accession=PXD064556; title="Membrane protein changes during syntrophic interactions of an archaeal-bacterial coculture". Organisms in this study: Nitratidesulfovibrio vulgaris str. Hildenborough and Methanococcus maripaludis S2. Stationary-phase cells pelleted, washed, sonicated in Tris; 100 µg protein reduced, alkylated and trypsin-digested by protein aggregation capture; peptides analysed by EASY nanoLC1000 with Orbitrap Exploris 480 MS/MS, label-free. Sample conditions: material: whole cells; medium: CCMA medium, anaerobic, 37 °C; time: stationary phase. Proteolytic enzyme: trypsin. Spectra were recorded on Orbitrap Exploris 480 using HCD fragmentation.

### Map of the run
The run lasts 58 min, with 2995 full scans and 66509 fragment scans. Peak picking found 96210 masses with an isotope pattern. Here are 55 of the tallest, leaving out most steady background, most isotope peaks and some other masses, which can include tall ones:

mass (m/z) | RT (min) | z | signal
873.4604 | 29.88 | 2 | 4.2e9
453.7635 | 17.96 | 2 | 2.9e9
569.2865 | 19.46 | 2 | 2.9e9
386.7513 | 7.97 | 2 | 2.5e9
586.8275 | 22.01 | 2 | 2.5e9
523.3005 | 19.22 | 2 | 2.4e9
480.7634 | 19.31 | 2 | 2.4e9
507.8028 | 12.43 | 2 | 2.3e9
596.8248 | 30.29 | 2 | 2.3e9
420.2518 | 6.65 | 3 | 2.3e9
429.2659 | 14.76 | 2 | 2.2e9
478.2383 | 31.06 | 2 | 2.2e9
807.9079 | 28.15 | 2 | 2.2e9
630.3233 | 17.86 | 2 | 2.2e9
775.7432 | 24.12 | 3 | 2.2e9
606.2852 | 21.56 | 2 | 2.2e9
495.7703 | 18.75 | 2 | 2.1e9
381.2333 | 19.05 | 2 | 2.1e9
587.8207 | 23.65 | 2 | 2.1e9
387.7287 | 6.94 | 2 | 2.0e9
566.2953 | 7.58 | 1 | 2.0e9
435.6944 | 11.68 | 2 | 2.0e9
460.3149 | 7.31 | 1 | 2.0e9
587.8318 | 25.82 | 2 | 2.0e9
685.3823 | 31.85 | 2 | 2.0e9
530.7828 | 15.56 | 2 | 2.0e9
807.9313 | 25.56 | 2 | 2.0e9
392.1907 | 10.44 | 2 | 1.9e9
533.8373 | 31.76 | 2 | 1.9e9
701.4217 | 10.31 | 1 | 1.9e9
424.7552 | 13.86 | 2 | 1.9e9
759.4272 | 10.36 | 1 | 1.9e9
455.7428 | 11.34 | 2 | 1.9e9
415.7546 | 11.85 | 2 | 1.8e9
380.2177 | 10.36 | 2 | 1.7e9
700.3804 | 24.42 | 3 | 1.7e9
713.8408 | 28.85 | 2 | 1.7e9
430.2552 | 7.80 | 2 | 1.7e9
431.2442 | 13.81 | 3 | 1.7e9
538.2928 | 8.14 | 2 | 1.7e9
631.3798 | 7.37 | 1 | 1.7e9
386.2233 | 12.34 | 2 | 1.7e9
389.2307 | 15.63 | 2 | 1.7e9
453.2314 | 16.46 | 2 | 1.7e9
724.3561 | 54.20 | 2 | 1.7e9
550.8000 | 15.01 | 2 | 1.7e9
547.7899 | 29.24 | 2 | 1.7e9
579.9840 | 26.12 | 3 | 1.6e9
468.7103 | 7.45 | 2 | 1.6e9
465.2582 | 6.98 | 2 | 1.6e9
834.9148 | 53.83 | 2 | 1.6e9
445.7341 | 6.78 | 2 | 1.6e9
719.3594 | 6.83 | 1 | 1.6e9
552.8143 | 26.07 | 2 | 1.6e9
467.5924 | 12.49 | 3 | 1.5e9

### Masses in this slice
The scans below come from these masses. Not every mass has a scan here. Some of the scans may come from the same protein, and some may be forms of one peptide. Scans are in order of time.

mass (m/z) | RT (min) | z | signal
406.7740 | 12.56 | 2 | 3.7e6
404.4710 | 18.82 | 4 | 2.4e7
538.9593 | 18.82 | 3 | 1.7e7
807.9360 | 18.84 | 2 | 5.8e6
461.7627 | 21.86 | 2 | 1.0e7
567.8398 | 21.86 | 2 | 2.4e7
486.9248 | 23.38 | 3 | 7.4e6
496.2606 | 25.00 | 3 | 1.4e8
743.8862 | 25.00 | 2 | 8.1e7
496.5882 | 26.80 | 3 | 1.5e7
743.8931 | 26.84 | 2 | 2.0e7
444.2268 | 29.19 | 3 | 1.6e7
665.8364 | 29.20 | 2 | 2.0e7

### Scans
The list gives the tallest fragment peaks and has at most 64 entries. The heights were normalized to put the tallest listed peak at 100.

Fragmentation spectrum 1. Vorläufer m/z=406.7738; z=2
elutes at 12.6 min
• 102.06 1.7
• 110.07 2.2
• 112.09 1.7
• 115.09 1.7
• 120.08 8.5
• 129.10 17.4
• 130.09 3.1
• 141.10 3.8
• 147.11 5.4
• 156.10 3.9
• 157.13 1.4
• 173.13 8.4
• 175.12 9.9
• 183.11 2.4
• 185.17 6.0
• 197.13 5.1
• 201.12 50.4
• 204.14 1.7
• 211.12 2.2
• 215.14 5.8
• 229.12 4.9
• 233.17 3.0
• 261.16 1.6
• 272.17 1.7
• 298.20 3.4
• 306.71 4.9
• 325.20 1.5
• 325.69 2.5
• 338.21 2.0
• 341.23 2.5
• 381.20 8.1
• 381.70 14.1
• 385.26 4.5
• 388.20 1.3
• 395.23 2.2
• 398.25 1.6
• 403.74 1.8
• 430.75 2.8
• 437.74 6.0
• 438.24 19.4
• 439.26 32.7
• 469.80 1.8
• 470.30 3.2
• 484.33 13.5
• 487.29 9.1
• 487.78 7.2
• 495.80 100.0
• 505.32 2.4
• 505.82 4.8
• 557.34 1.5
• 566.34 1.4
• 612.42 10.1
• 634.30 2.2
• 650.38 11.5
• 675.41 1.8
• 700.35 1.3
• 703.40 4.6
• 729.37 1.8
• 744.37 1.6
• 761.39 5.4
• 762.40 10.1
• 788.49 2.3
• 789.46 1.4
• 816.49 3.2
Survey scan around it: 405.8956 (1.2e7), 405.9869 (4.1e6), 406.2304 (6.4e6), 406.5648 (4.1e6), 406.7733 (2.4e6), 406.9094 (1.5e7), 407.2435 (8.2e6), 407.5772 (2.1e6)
Assignments:
175.12	y1 +R
272.17	y2 +P
385.26	y3 +L
484.33	y4 +V
612.42	y5 +K
306.71	y5++
201.12	b2 +SL
298.20	y5-NH3++
183.11	b2-H2O
173.13	a2
112.09	imm R-NH3
Leading candidate: SLKVLPR
Confidence in the match: near certain
Other possibilities: none in contention
Source protein: Iron-sulfur cluster-binding protein (DVU_3033, Q726S3, Nitratidesulfovibrio vulgaris)

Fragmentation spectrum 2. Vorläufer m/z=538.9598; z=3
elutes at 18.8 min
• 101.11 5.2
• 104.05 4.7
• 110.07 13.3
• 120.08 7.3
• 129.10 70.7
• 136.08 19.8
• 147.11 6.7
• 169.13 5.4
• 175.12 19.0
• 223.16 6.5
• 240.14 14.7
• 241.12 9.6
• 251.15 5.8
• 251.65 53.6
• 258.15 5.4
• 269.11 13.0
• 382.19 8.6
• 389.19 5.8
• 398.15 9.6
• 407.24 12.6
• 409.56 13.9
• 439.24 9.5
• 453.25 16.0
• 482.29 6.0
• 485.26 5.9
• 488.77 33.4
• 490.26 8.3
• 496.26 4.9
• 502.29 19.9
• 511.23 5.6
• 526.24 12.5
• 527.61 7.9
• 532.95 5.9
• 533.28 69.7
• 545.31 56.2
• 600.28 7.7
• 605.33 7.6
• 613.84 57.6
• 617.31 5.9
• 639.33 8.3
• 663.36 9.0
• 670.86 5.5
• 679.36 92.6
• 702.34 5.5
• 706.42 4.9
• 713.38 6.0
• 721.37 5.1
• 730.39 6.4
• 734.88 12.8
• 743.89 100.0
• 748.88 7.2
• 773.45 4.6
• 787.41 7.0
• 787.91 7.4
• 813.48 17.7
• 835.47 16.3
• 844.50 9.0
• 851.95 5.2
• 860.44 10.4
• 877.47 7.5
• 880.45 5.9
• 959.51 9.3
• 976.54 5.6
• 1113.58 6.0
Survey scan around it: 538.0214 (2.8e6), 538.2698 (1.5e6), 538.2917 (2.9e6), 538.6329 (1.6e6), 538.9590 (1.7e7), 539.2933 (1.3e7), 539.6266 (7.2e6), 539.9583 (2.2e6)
Assignments:
175.12	y1 +R
502.29	y4 +NGR
251.65	y4++
617.31	y5 +D
877.47	y7 +FL
439.24	y7++
976.54	y8 +V
488.77	y8++
545.31	y9++ +I
613.84	y10++ +H
409.56	y10+++
679.36	y11++ +M
453.25	y11+++
743.89	y12++ +E
496.26	y12+++
258.15	b2 +KE
389.19	b3 +M
526.24	b4 +H
639.33	b5 +I
1113.58	b9
485.26	y4-NH3
600.28	y5-NH3
860.44	y7-NH3
959.51	y8-NH3
605.33	y10-NH3++
670.86	y11-NH3++
734.88	y12-H2O++
240.14	b2-H2O
241.12	b2-NH3
721.37	b6-NH3
101.11	a1
532.95	p-H2O+++
533.28	p-NH3+++
223.16	internal HI-CO
251.15	internal HI
269.11	internal MH
382.19	internal MHI
398.15	internal EMH
511.23	internal EMHI
104.05	imm M
110.07	imm H
120.08	imm F
Leading candidate: KEMHIVFLDNGRR
Confidence in the match: near certain
Other possibilities: none in contention
Source protein: Iron-sulfur cluster-binding protein (DVU_3033, Q726S3, Nitratidesulfovibrio vulgaris)

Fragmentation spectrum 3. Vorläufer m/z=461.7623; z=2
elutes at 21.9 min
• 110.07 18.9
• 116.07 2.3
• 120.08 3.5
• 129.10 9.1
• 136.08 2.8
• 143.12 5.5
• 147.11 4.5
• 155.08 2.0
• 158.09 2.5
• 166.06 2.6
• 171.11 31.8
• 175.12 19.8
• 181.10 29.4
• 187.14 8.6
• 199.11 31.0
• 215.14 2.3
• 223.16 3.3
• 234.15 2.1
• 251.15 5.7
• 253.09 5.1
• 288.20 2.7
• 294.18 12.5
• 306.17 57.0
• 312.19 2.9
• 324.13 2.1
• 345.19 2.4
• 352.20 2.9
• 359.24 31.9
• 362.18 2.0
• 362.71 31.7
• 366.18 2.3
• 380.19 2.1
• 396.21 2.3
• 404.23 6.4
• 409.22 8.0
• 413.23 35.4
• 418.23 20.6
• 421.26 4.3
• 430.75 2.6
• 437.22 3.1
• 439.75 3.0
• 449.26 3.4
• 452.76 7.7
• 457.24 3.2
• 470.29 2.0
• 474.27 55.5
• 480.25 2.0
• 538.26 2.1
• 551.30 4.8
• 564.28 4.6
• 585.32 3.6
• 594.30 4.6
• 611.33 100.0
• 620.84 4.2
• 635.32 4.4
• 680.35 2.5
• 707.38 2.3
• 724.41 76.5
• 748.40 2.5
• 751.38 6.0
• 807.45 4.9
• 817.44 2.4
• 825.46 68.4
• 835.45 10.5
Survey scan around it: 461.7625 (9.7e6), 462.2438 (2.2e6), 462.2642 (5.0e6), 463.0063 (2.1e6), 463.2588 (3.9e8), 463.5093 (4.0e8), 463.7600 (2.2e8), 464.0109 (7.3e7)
Assignments:
175.12	y1 +R
288.20	y2 +L
359.24	y3 +A
474.27	y4 +D
611.33	y5 +H
306.17	y5++
724.41	y6 +L
362.71	y6++
825.46	y7 +T
413.23	y7++
199.11	b2 +PT
312.19	b3 +L
564.28	b5 +HD
635.32	b6 +A
748.40	b7 +L
158.09	y1-NH3
457.24	y4-NH3
594.30	y5-NH3
707.38	y6-NH3
807.45	y7-H2O
404.23	y7-H2O++
181.10	b2-H2O
294.18	b3-H2O
171.11	a2
452.76	p-H2O++
187.14	internal TL-CO
215.14	internal TL
223.16	internal LH-CO
251.15	internal LH
253.09	internal HD
324.13	internal HDA
352.20	internal TLH
366.18	internal LHD
437.22	internal LHDA
110.07	imm H
Leading candidate: PTLHDALR
Confidence in the match: near certain
Other possibilities: none in contention
Source protein: Iron-sulfur cluster-binding protein (DVU_3033, Q726S3, Nitratidesulfovibrio vulgaris)

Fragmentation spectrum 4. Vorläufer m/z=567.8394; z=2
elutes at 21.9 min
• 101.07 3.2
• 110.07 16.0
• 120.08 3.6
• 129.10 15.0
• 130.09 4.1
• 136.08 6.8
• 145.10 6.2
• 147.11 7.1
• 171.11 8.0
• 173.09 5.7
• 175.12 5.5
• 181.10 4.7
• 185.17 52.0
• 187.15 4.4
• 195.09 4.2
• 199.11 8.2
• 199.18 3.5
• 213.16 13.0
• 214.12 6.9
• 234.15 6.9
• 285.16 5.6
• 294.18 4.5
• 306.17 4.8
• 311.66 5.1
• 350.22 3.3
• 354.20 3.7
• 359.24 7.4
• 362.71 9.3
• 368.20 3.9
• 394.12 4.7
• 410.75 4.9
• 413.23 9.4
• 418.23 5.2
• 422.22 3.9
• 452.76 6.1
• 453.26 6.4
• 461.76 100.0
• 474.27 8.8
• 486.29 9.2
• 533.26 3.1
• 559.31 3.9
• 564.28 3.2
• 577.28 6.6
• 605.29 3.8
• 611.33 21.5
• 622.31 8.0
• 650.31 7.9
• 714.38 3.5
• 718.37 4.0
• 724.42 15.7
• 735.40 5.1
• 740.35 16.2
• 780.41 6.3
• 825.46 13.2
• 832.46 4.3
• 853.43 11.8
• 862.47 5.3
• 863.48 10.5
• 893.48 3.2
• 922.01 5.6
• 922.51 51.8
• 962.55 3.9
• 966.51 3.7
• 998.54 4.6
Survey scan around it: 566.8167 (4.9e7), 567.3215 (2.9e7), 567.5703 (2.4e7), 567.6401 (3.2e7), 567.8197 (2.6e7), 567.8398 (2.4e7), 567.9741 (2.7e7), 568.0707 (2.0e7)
Against scan 3, this peptide measures about 212.15 Da heavier. The two peak together, so the shorter may have broken off the longer in the ion source. The peaks in common include scan 3's y3, y4, y5, y5++, y6, y6++, y7 and y7++.
Assignments:
175.12	y1 +R
359.24	y3 +AL
474.27	y4 +D
611.33	y5 +H
306.17	y5++
724.42	y6 +L
362.71	y6++
825.46	y7 +T
413.23	y7++
922.51	y8 +P
461.76	y8++
213.16	b2 +LV
452.76	y8-H2O++
185.17	a2
171.11	internal PT-CO
181.10	internal PT-H2O
199.11	internal PT
564.28	internal PTLHD
110.07	imm H
453.26	y8-H2O++ 13C
Leading candidate: LVPTLHDALR
Confidence in the match: near certain
Other possibilities: none in contention
Source protein: Iron-sulfur cluster-binding protein (DVU_3033, Q726S3, Nitratidesulfovibrio vulgaris)
Likely interfering peptide: NNGKHALIIYDDLSK, 3+, precursor 567.64. Ions: y1 147.11, y2 234.15, b6 622.31, b7 735.40, y6 740.35, y7 853.43, y8 966.51

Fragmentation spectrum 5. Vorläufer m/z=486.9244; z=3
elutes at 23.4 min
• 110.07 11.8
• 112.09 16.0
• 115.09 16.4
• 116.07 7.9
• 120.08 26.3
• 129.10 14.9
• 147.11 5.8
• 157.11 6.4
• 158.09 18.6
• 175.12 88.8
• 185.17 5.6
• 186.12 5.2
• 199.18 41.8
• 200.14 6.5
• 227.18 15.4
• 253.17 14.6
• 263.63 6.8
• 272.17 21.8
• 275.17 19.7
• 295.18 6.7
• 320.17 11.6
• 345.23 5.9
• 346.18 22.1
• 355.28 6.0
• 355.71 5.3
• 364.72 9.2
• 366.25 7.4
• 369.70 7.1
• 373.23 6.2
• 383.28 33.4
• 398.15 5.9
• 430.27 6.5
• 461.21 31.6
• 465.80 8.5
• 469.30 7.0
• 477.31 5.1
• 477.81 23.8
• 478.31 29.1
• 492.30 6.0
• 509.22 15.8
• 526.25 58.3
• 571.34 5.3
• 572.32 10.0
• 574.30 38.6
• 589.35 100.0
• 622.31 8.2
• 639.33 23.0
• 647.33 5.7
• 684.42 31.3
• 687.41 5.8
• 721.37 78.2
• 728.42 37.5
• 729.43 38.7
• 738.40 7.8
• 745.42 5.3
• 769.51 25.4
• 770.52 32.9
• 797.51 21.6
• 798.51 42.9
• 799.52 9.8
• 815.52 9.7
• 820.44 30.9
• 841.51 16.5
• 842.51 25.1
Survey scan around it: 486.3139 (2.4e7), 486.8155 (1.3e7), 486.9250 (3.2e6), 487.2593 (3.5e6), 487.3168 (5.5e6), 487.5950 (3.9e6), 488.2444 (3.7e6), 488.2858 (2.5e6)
Relative to scan 2, the neutral mass is about 156.11 Da lighter. Recurring here: that scan's b4, b5 and y1. Moved by the same mass: scan 2's y4 to 346.18 (y3 here), y5 to 461.21 (y4 here), y7 to 721.37 (y6 here), y8 to 820.44 (y7 here).
Assignments:
175.12	y1 +R
346.18	y3 +NG
461.21	y4 +D
574.30	y5 +L
721.37	y6 +F
820.44	y7 +V
526.25	b4
263.63	b4++
639.33	b5 +I
320.17	b5++
738.40	b6 +V
369.70	b6++
157.11	y1-H2O
158.09	y1-NH3
509.22	b4-NH3
622.31	b5-NH3
398.15	internal EMH
110.07	imm H
112.09	imm R-NH3
120.08	imm F
Leading candidate: KEMHIVFLDNGR
Confidence in the match: near certain
Other possibilities: none in contention
Source protein: Iron-sulfur cluster-binding protein (DVU_3033, Q726S3, Nitratidesulfovibrio vulgaris)
Likely interfering peptide: LLRPFGIR, 2+, precursor 486.31. Ions: b2 227.18, y3 345.23, b3 383.28, y4 492.30, y5 589.35, b6 684.42, b7 797.51

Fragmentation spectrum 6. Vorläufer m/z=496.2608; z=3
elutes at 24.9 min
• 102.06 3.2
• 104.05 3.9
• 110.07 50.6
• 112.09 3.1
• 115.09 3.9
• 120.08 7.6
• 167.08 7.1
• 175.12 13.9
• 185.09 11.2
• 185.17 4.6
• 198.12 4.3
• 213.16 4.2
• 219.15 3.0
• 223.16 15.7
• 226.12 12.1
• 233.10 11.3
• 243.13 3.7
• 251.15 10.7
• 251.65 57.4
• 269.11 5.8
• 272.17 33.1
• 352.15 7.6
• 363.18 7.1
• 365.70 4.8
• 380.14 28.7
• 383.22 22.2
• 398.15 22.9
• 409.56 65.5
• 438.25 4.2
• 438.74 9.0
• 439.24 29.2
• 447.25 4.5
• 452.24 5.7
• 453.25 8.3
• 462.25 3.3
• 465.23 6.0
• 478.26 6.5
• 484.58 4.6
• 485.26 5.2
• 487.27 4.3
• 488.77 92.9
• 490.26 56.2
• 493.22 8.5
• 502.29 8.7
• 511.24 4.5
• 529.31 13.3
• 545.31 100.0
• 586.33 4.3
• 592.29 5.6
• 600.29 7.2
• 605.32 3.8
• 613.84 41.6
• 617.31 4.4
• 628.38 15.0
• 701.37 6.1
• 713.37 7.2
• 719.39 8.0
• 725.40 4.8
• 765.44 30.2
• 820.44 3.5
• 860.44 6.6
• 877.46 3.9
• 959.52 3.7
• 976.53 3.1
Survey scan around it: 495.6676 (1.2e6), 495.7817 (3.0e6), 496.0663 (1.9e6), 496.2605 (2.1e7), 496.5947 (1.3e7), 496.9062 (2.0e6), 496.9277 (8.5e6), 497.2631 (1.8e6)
Against scan 2, the neutral mass is about 128.10 Da lighter. Recurring here: that scan's y5, y7, y7++, y8++, y9++, y10++, y10+++ and y11+++. Moved by the same mass: scan 2's b4 to 398.15 (b3 here), b5 to 511.24 (b4 here).
Assignments:
175.12	y1 +R
502.29	y4 +NGR
251.65	y4++
617.31	y5 +D
365.70	y6++ +L
877.46	y7 +F
439.24	y7++
488.77	y8++ +V
545.31	y9++ +I
613.84	y10++ +H
409.56	y10+++
453.25	y11+++ +M
398.15	b3 +EMH
511.24	b4 +I
485.26	y4-NH3
243.13	y4-NH3++
600.29	y5-NH3
713.37	y6-NH3
860.44	y7-NH3
959.52	y8-NH3
605.32	y10-NH3++
380.14	b3-H2O
493.22	b4-H2O
592.29	b5-H2O
102.06	a1
233.10	a2
490.26	p-H2O+++
185.17	internal IV-CO
213.16	internal IV
223.16	internal HI-CO
251.15	internal HI
269.11	internal MH
104.05	imm M
110.07	imm H
112.09	imm R-NH3
120.08	imm F
Leading candidate: EMHIVFLDNGRR
Confidence in the match: near certain
Other possibilities: none in contention
Source protein: Iron-sulfur cluster-binding protein (DVU_3033, Q726S3, Nitratidesulfovibrio vulgaris)

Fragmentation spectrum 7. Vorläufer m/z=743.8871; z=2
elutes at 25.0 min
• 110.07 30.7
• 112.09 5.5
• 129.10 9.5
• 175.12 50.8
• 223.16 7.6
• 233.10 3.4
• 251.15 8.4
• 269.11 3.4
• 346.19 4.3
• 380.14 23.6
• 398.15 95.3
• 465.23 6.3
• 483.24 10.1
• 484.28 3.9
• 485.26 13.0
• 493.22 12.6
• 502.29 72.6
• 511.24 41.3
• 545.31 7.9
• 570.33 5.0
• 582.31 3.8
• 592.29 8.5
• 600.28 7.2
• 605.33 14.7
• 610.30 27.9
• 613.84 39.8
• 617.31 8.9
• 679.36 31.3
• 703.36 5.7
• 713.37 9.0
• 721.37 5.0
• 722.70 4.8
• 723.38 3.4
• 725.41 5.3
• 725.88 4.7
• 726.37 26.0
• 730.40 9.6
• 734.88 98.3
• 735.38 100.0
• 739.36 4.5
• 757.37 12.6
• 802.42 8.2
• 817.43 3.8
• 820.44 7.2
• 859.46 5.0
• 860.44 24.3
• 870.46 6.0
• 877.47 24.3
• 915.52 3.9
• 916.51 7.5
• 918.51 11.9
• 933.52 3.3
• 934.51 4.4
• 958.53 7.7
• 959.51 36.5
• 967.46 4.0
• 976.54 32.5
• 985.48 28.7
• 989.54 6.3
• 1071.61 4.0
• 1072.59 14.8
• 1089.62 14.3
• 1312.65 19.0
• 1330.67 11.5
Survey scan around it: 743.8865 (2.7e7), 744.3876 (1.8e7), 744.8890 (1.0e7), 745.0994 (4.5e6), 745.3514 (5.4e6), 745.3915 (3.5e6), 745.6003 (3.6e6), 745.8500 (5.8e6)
Same neutral mass as scan 6, at another charge and at about the same time. Shared peaks include scan 6's b3, b4, y1, y4, y5, y7, y9++ and y10++.
Assignments:
175.12	y1 +R
502.29	y4 +NGR
617.31	y5 +D
730.40	y6 +L
877.47	y7 +F
976.54	y8 +V
1089.62	y9 +I
545.31	y9++
613.84	y10++ +H
679.36	y11++ +M
398.15	b3 +EMH
511.24	b4 +I
610.30	b5 +V
757.37	b6 +F
870.46	b7 +L
985.48	b8 +D
1312.65	b11 +NGR
484.28	y4-H2O
485.26	y4-NH3
600.28	y5-NH3
713.37	y6-NH3
859.46	y7-H2O
860.44	y7-NH3
958.53	y8-H2O
959.51	y8-NH3
1071.61	y9-H2O
1072.59	y9-NH3
605.33	y10-NH3++
380.14	b3-H2O
493.22	b4-H2O
592.29	b5-H2O
739.36	b6-H2O
233.10	a2
483.24	a4
582.31	a5
734.88	p-H2O++
735.38	p-NH3++
223.16	internal HI-CO
251.15	internal HI
269.11	internal MH
110.07	imm H
112.09	imm R-NH3
Leading candidate: EMHIVFLDNGRR
Confidence in the match: near certain
Other possibilities: none in contention
Source protein: Iron-sulfur cluster-binding protein (DVU_3033, Q726S3, Nitratidesulfovibrio vulgaris)

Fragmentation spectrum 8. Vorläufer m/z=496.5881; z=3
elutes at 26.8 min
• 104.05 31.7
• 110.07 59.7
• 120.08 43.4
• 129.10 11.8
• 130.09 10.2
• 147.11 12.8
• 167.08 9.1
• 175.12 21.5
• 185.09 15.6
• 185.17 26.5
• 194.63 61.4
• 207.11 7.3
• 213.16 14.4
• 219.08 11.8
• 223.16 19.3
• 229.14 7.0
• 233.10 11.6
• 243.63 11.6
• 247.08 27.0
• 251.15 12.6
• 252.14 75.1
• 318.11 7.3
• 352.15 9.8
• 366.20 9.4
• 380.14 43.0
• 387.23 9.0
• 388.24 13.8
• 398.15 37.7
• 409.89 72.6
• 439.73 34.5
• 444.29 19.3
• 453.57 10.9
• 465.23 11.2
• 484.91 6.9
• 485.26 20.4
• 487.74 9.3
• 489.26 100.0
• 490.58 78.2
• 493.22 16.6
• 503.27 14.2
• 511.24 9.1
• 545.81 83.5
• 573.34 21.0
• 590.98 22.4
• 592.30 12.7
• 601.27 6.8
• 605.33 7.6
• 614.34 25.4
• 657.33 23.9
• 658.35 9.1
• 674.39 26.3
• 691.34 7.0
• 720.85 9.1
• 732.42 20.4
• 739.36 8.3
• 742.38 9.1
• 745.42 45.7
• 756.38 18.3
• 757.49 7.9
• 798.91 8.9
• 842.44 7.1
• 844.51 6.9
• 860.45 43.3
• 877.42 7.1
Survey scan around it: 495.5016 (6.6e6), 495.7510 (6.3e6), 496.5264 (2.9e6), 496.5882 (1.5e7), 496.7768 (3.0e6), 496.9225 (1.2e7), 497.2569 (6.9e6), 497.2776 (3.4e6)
Against scan 6, the neutral mass is about 0.98 Da heavier. Recurring here: that scan's b3, b4 and y1. Shifted by that mass, divided by the ion's charge: scan 6's y4 to 503.27, y4++ to 252.14, y6++ to 366.20, y7++ to 439.73, y8++ to 489.26.
Assignments:
175.12	y1 +R
388.24	y3 +GR
194.63	y3++
503.27	y4 +N[+0.9840]
252.14	y4++
366.20	y6++ +LD
439.73	y7++ +F
489.26	y8++ +V
545.81	y9++ +I
614.34	y10++ +H
409.89	y10+++
453.57	y11+++ +M
398.15	b3 +EMH
511.24	b4 +I
485.26	y4-H2O
243.63	y4-NH3++
601.27	y5-NH3
605.33	y10-H2O++
380.14	b3-H2O
493.22	b4-H2O
592.30	b5-H2O
739.36	b6-H2O
233.10	a2
490.58	p-H2O+++
185.17	internal IV-CO
213.16	internal IV
223.16	internal HI-CO
251.15	internal HI
104.05	imm M
110.07	imm H
120.08	imm F
Leading candidate: EMHIVFLDN[+0.9840]GRR
Confidence in the match: near certain
Other possibilities: none in contention
Source protein: Iron-sulfur cluster-binding protein (DVU_3033, Q726S3, Nitratidesulfovibrio vulgaris)

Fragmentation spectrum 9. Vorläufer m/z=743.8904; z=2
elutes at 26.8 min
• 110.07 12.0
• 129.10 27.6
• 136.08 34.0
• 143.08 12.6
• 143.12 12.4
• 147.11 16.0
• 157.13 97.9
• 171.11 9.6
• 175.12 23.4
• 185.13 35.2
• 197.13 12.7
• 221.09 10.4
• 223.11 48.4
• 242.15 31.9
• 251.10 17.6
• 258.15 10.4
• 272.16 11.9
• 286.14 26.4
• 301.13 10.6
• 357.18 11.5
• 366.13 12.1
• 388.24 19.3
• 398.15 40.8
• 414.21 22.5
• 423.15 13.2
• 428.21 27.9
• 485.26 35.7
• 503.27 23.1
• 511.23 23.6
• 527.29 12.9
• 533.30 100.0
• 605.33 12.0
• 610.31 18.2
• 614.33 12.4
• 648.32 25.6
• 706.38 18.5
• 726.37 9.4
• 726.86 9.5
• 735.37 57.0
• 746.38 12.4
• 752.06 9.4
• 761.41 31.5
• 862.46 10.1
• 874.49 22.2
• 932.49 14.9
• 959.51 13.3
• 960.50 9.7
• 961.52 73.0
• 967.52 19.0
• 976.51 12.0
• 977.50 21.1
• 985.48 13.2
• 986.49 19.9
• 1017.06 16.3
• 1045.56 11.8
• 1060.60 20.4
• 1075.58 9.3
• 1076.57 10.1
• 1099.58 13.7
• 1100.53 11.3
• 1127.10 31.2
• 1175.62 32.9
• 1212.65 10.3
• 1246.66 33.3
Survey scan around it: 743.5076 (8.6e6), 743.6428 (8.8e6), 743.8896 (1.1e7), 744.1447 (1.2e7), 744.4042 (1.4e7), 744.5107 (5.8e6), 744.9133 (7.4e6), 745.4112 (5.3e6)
Same neutral mass as scan 6, at another charge, but 2 min later. Shared peaks include scan 6's b3, b4 and y1.
Assignments:
175.12	y1 +R
388.24	y3 +GR
398.15	b3 +EMH
511.23	b4 +I
610.31	b5 +V
985.48	b8 +FLD
485.26	y4-NH3
959.51	y8-NH3
605.33	y10-NH3++
648.32	b11-NH3++
735.37	p-NH3++
110.07	imm H
Leading candidate: EMHIVFLDNGRR
Confidence in the match: very likely
Other possibilities: none in contention
Source protein: Iron-sulfur cluster-binding protein (DVU_3033, Q726S3, Nitratidesulfovibrio vulgaris)
Likely interfering peptide: AAVADVSLIDPSTTK, 2+, precursor 744.41. Ions: b2 143.08, y1 147.11, b3 242.15, b5 428.21, y5 533.30, y7 761.41, y8 874.49, y9 961.52, y10 1060.60, y11 1175.62, y12 1246.66

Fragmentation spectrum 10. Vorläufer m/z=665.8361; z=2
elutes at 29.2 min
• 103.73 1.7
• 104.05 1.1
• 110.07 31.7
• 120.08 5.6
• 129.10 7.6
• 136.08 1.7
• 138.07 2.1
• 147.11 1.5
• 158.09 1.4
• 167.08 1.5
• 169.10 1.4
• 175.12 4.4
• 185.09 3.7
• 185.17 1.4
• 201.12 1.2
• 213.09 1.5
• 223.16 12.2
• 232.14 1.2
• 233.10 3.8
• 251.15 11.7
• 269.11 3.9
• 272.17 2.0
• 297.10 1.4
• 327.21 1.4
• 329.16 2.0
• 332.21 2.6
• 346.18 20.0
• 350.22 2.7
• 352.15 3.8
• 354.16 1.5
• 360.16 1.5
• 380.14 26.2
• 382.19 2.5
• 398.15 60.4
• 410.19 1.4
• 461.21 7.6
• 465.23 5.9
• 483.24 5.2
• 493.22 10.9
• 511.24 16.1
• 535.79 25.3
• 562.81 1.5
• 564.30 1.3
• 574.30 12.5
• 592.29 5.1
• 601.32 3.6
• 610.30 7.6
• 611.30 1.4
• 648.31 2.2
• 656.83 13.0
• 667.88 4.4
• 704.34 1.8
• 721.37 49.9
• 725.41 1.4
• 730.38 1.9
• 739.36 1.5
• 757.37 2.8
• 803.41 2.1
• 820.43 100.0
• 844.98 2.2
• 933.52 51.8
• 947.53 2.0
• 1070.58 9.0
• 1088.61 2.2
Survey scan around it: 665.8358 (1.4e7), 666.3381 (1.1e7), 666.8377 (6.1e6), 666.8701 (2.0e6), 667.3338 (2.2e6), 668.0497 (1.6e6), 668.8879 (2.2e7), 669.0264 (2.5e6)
Relative to scan 5, the neutral mass is about 128.09 Da lighter. Shared peaks include that scan's y1, y3, y4, y5, y6 and y7. Moved by the same mass: scan 5's b4 to 398.15 (b3 here), b5 to 511.24 (b4 here), b6 to 610.30 (b5 here).
Assignments:
175.12	y1 +R
232.14	y2 +G
346.18	y3 +N
461.21	y4 +D
574.30	y5 +L
721.37	y6 +F
820.43	y7 +V
933.52	y8 +I
1070.58	y9 +H
535.79	y9++
601.32	y10++ +M
398.15	b3 +EMH
511.24	b4 +I
610.30	b5 +V
757.37	b6 +F
158.09	y1-NH3
329.16	y3-NH3
704.34	y6-NH3
803.41	y7-NH3
380.14	b3-H2O
493.22	b4-H2O
592.29	b5-H2O
739.36	b6-H2O
233.10	a2
483.24	a4
656.83	p-H2O++
223.16	internal HI-CO
251.15	internal HI
269.11	internal MH
350.22	internal HIV
382.19	internal MHI
104.05	imm M
110.07	imm H
120.08	imm F
Leading candidate: EMHIVFLDNGR
Confidence in the match: near certain
Other possibilities: none in contention
Source protein: Iron-sulfur cluster-binding protein (DVU_3033, Q726S3, Nitratidesulfovibrio vulgaris)

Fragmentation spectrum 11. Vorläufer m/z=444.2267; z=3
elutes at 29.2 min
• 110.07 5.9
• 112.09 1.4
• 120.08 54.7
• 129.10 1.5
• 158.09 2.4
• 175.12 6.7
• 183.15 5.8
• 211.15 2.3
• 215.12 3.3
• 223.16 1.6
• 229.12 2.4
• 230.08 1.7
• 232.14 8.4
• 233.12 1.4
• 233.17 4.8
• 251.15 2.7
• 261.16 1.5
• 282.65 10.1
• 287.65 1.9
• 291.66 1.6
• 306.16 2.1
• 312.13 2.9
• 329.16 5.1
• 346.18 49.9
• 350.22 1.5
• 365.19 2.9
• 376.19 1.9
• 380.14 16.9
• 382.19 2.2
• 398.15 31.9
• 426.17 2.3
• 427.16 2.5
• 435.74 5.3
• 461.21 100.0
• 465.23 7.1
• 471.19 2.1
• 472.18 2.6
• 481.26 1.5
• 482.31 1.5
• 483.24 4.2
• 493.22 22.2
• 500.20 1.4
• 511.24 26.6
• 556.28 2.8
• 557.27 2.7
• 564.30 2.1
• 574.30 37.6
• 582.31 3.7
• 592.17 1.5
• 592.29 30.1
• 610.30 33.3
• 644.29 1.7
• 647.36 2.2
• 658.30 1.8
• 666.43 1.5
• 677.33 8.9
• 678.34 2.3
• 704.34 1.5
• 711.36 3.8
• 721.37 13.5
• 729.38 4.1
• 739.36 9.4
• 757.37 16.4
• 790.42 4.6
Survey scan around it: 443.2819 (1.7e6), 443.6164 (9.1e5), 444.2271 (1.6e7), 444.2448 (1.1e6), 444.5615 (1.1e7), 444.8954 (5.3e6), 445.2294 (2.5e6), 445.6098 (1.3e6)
The same neutral mass as scan 10, at another charge and at about the same time. Shared peaks include that scan's b5, b6, y1, y2, y3, y4, y5 and y6.
Assignments:
175.12	y1 +R
232.14	y2 +G
346.18	y3 +N
461.21	y4 +D
574.30	y5 +L
287.65	y5++
721.37	y6 +F
398.15	b3 +EMH
511.24	b4 +I
610.30	b5 +V
757.37	b6 +F
158.09	y1-NH3
215.12	y2-NH3
329.16	y3-NH3
556.28	y5-H2O
557.27	y5-NH3
704.34	y6-NH3
380.14	b3-H2O
493.22	b4-H2O
592.29	b5-H2O
739.36	b6-H2O
483.24	a4
582.31	a5
729.38	a6
223.16	internal HI-CO
229.12	internal LD
230.08	internal DN
233.17	internal FL-CO
251.15	internal HI
261.16	internal FL
350.22	internal HIV
376.19	internal FLD
382.19	internal MHI
481.26	internal MHIV
110.07	imm H
112.09	imm R-NH3
120.08	imm F
Leading candidate: EMHIVFLDNGR
Confidence in the match: near certain
Other possibilities: none in contention
Source protein: Iron-sulfur cluster-binding protein (DVU_3033, Q726S3, Nitratidesulfovibrio vulgaris)

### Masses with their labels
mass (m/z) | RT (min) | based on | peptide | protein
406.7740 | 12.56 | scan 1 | SLKVLPR | Iron-sulfur cluster-binding protein (Q726S3)
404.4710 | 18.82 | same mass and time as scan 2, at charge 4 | KEMHIVFLDNGRR | Iron-sulfur cluster-binding protein (Q726S3)
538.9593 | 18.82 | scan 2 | KEMHIVFLDNGRR | Iron-sulfur cluster-binding protein (Q726S3)
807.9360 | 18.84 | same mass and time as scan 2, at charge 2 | KEMHIVFLDNGRR | Iron-sulfur cluster-binding protein (Q726S3)
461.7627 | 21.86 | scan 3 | PTLHDALR | Iron-sulfur cluster-binding protein (Q726S3)
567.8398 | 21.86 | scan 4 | LVPTLHDALR | Iron-sulfur cluster-binding protein (Q726S3)
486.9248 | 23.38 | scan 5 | KEMHIVFLDNGR | Iron-sulfur cluster-binding protein (Q726S3)
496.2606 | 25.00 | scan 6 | EMHIVFLDNGRR | Iron-sulfur cluster-binding protein (Q726S3)
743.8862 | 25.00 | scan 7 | EMHIVFLDNGRR | Iron-sulfur cluster-binding protein (Q726S3)
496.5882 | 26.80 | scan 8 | EMHIVFLDN[+0.9840]GRR | Iron-sulfur cluster-binding protein (Q726S3)
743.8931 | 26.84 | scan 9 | EMHIVFLDNGRR | Iron-sulfur cluster-binding protein (Q726S3)
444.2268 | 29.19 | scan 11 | EMHIVFLDNGR | Iron-sulfur cluster-binding protein (Q726S3)
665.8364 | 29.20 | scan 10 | EMHIVFLDNGR | Iron-sulfur cluster-binding protein (Q726S3)

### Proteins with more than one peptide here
- Scans 1, 2, 3, 4, 5, 6, 7, 8, 9, 10 and 11: 7 peptides of Iron-sulfur cluster-binding protein (DVU_3033, Q726S3, Nitratidesulfovibrio vulgaris). These scans cover residues 243-259 and 287-299 of its 717 residues.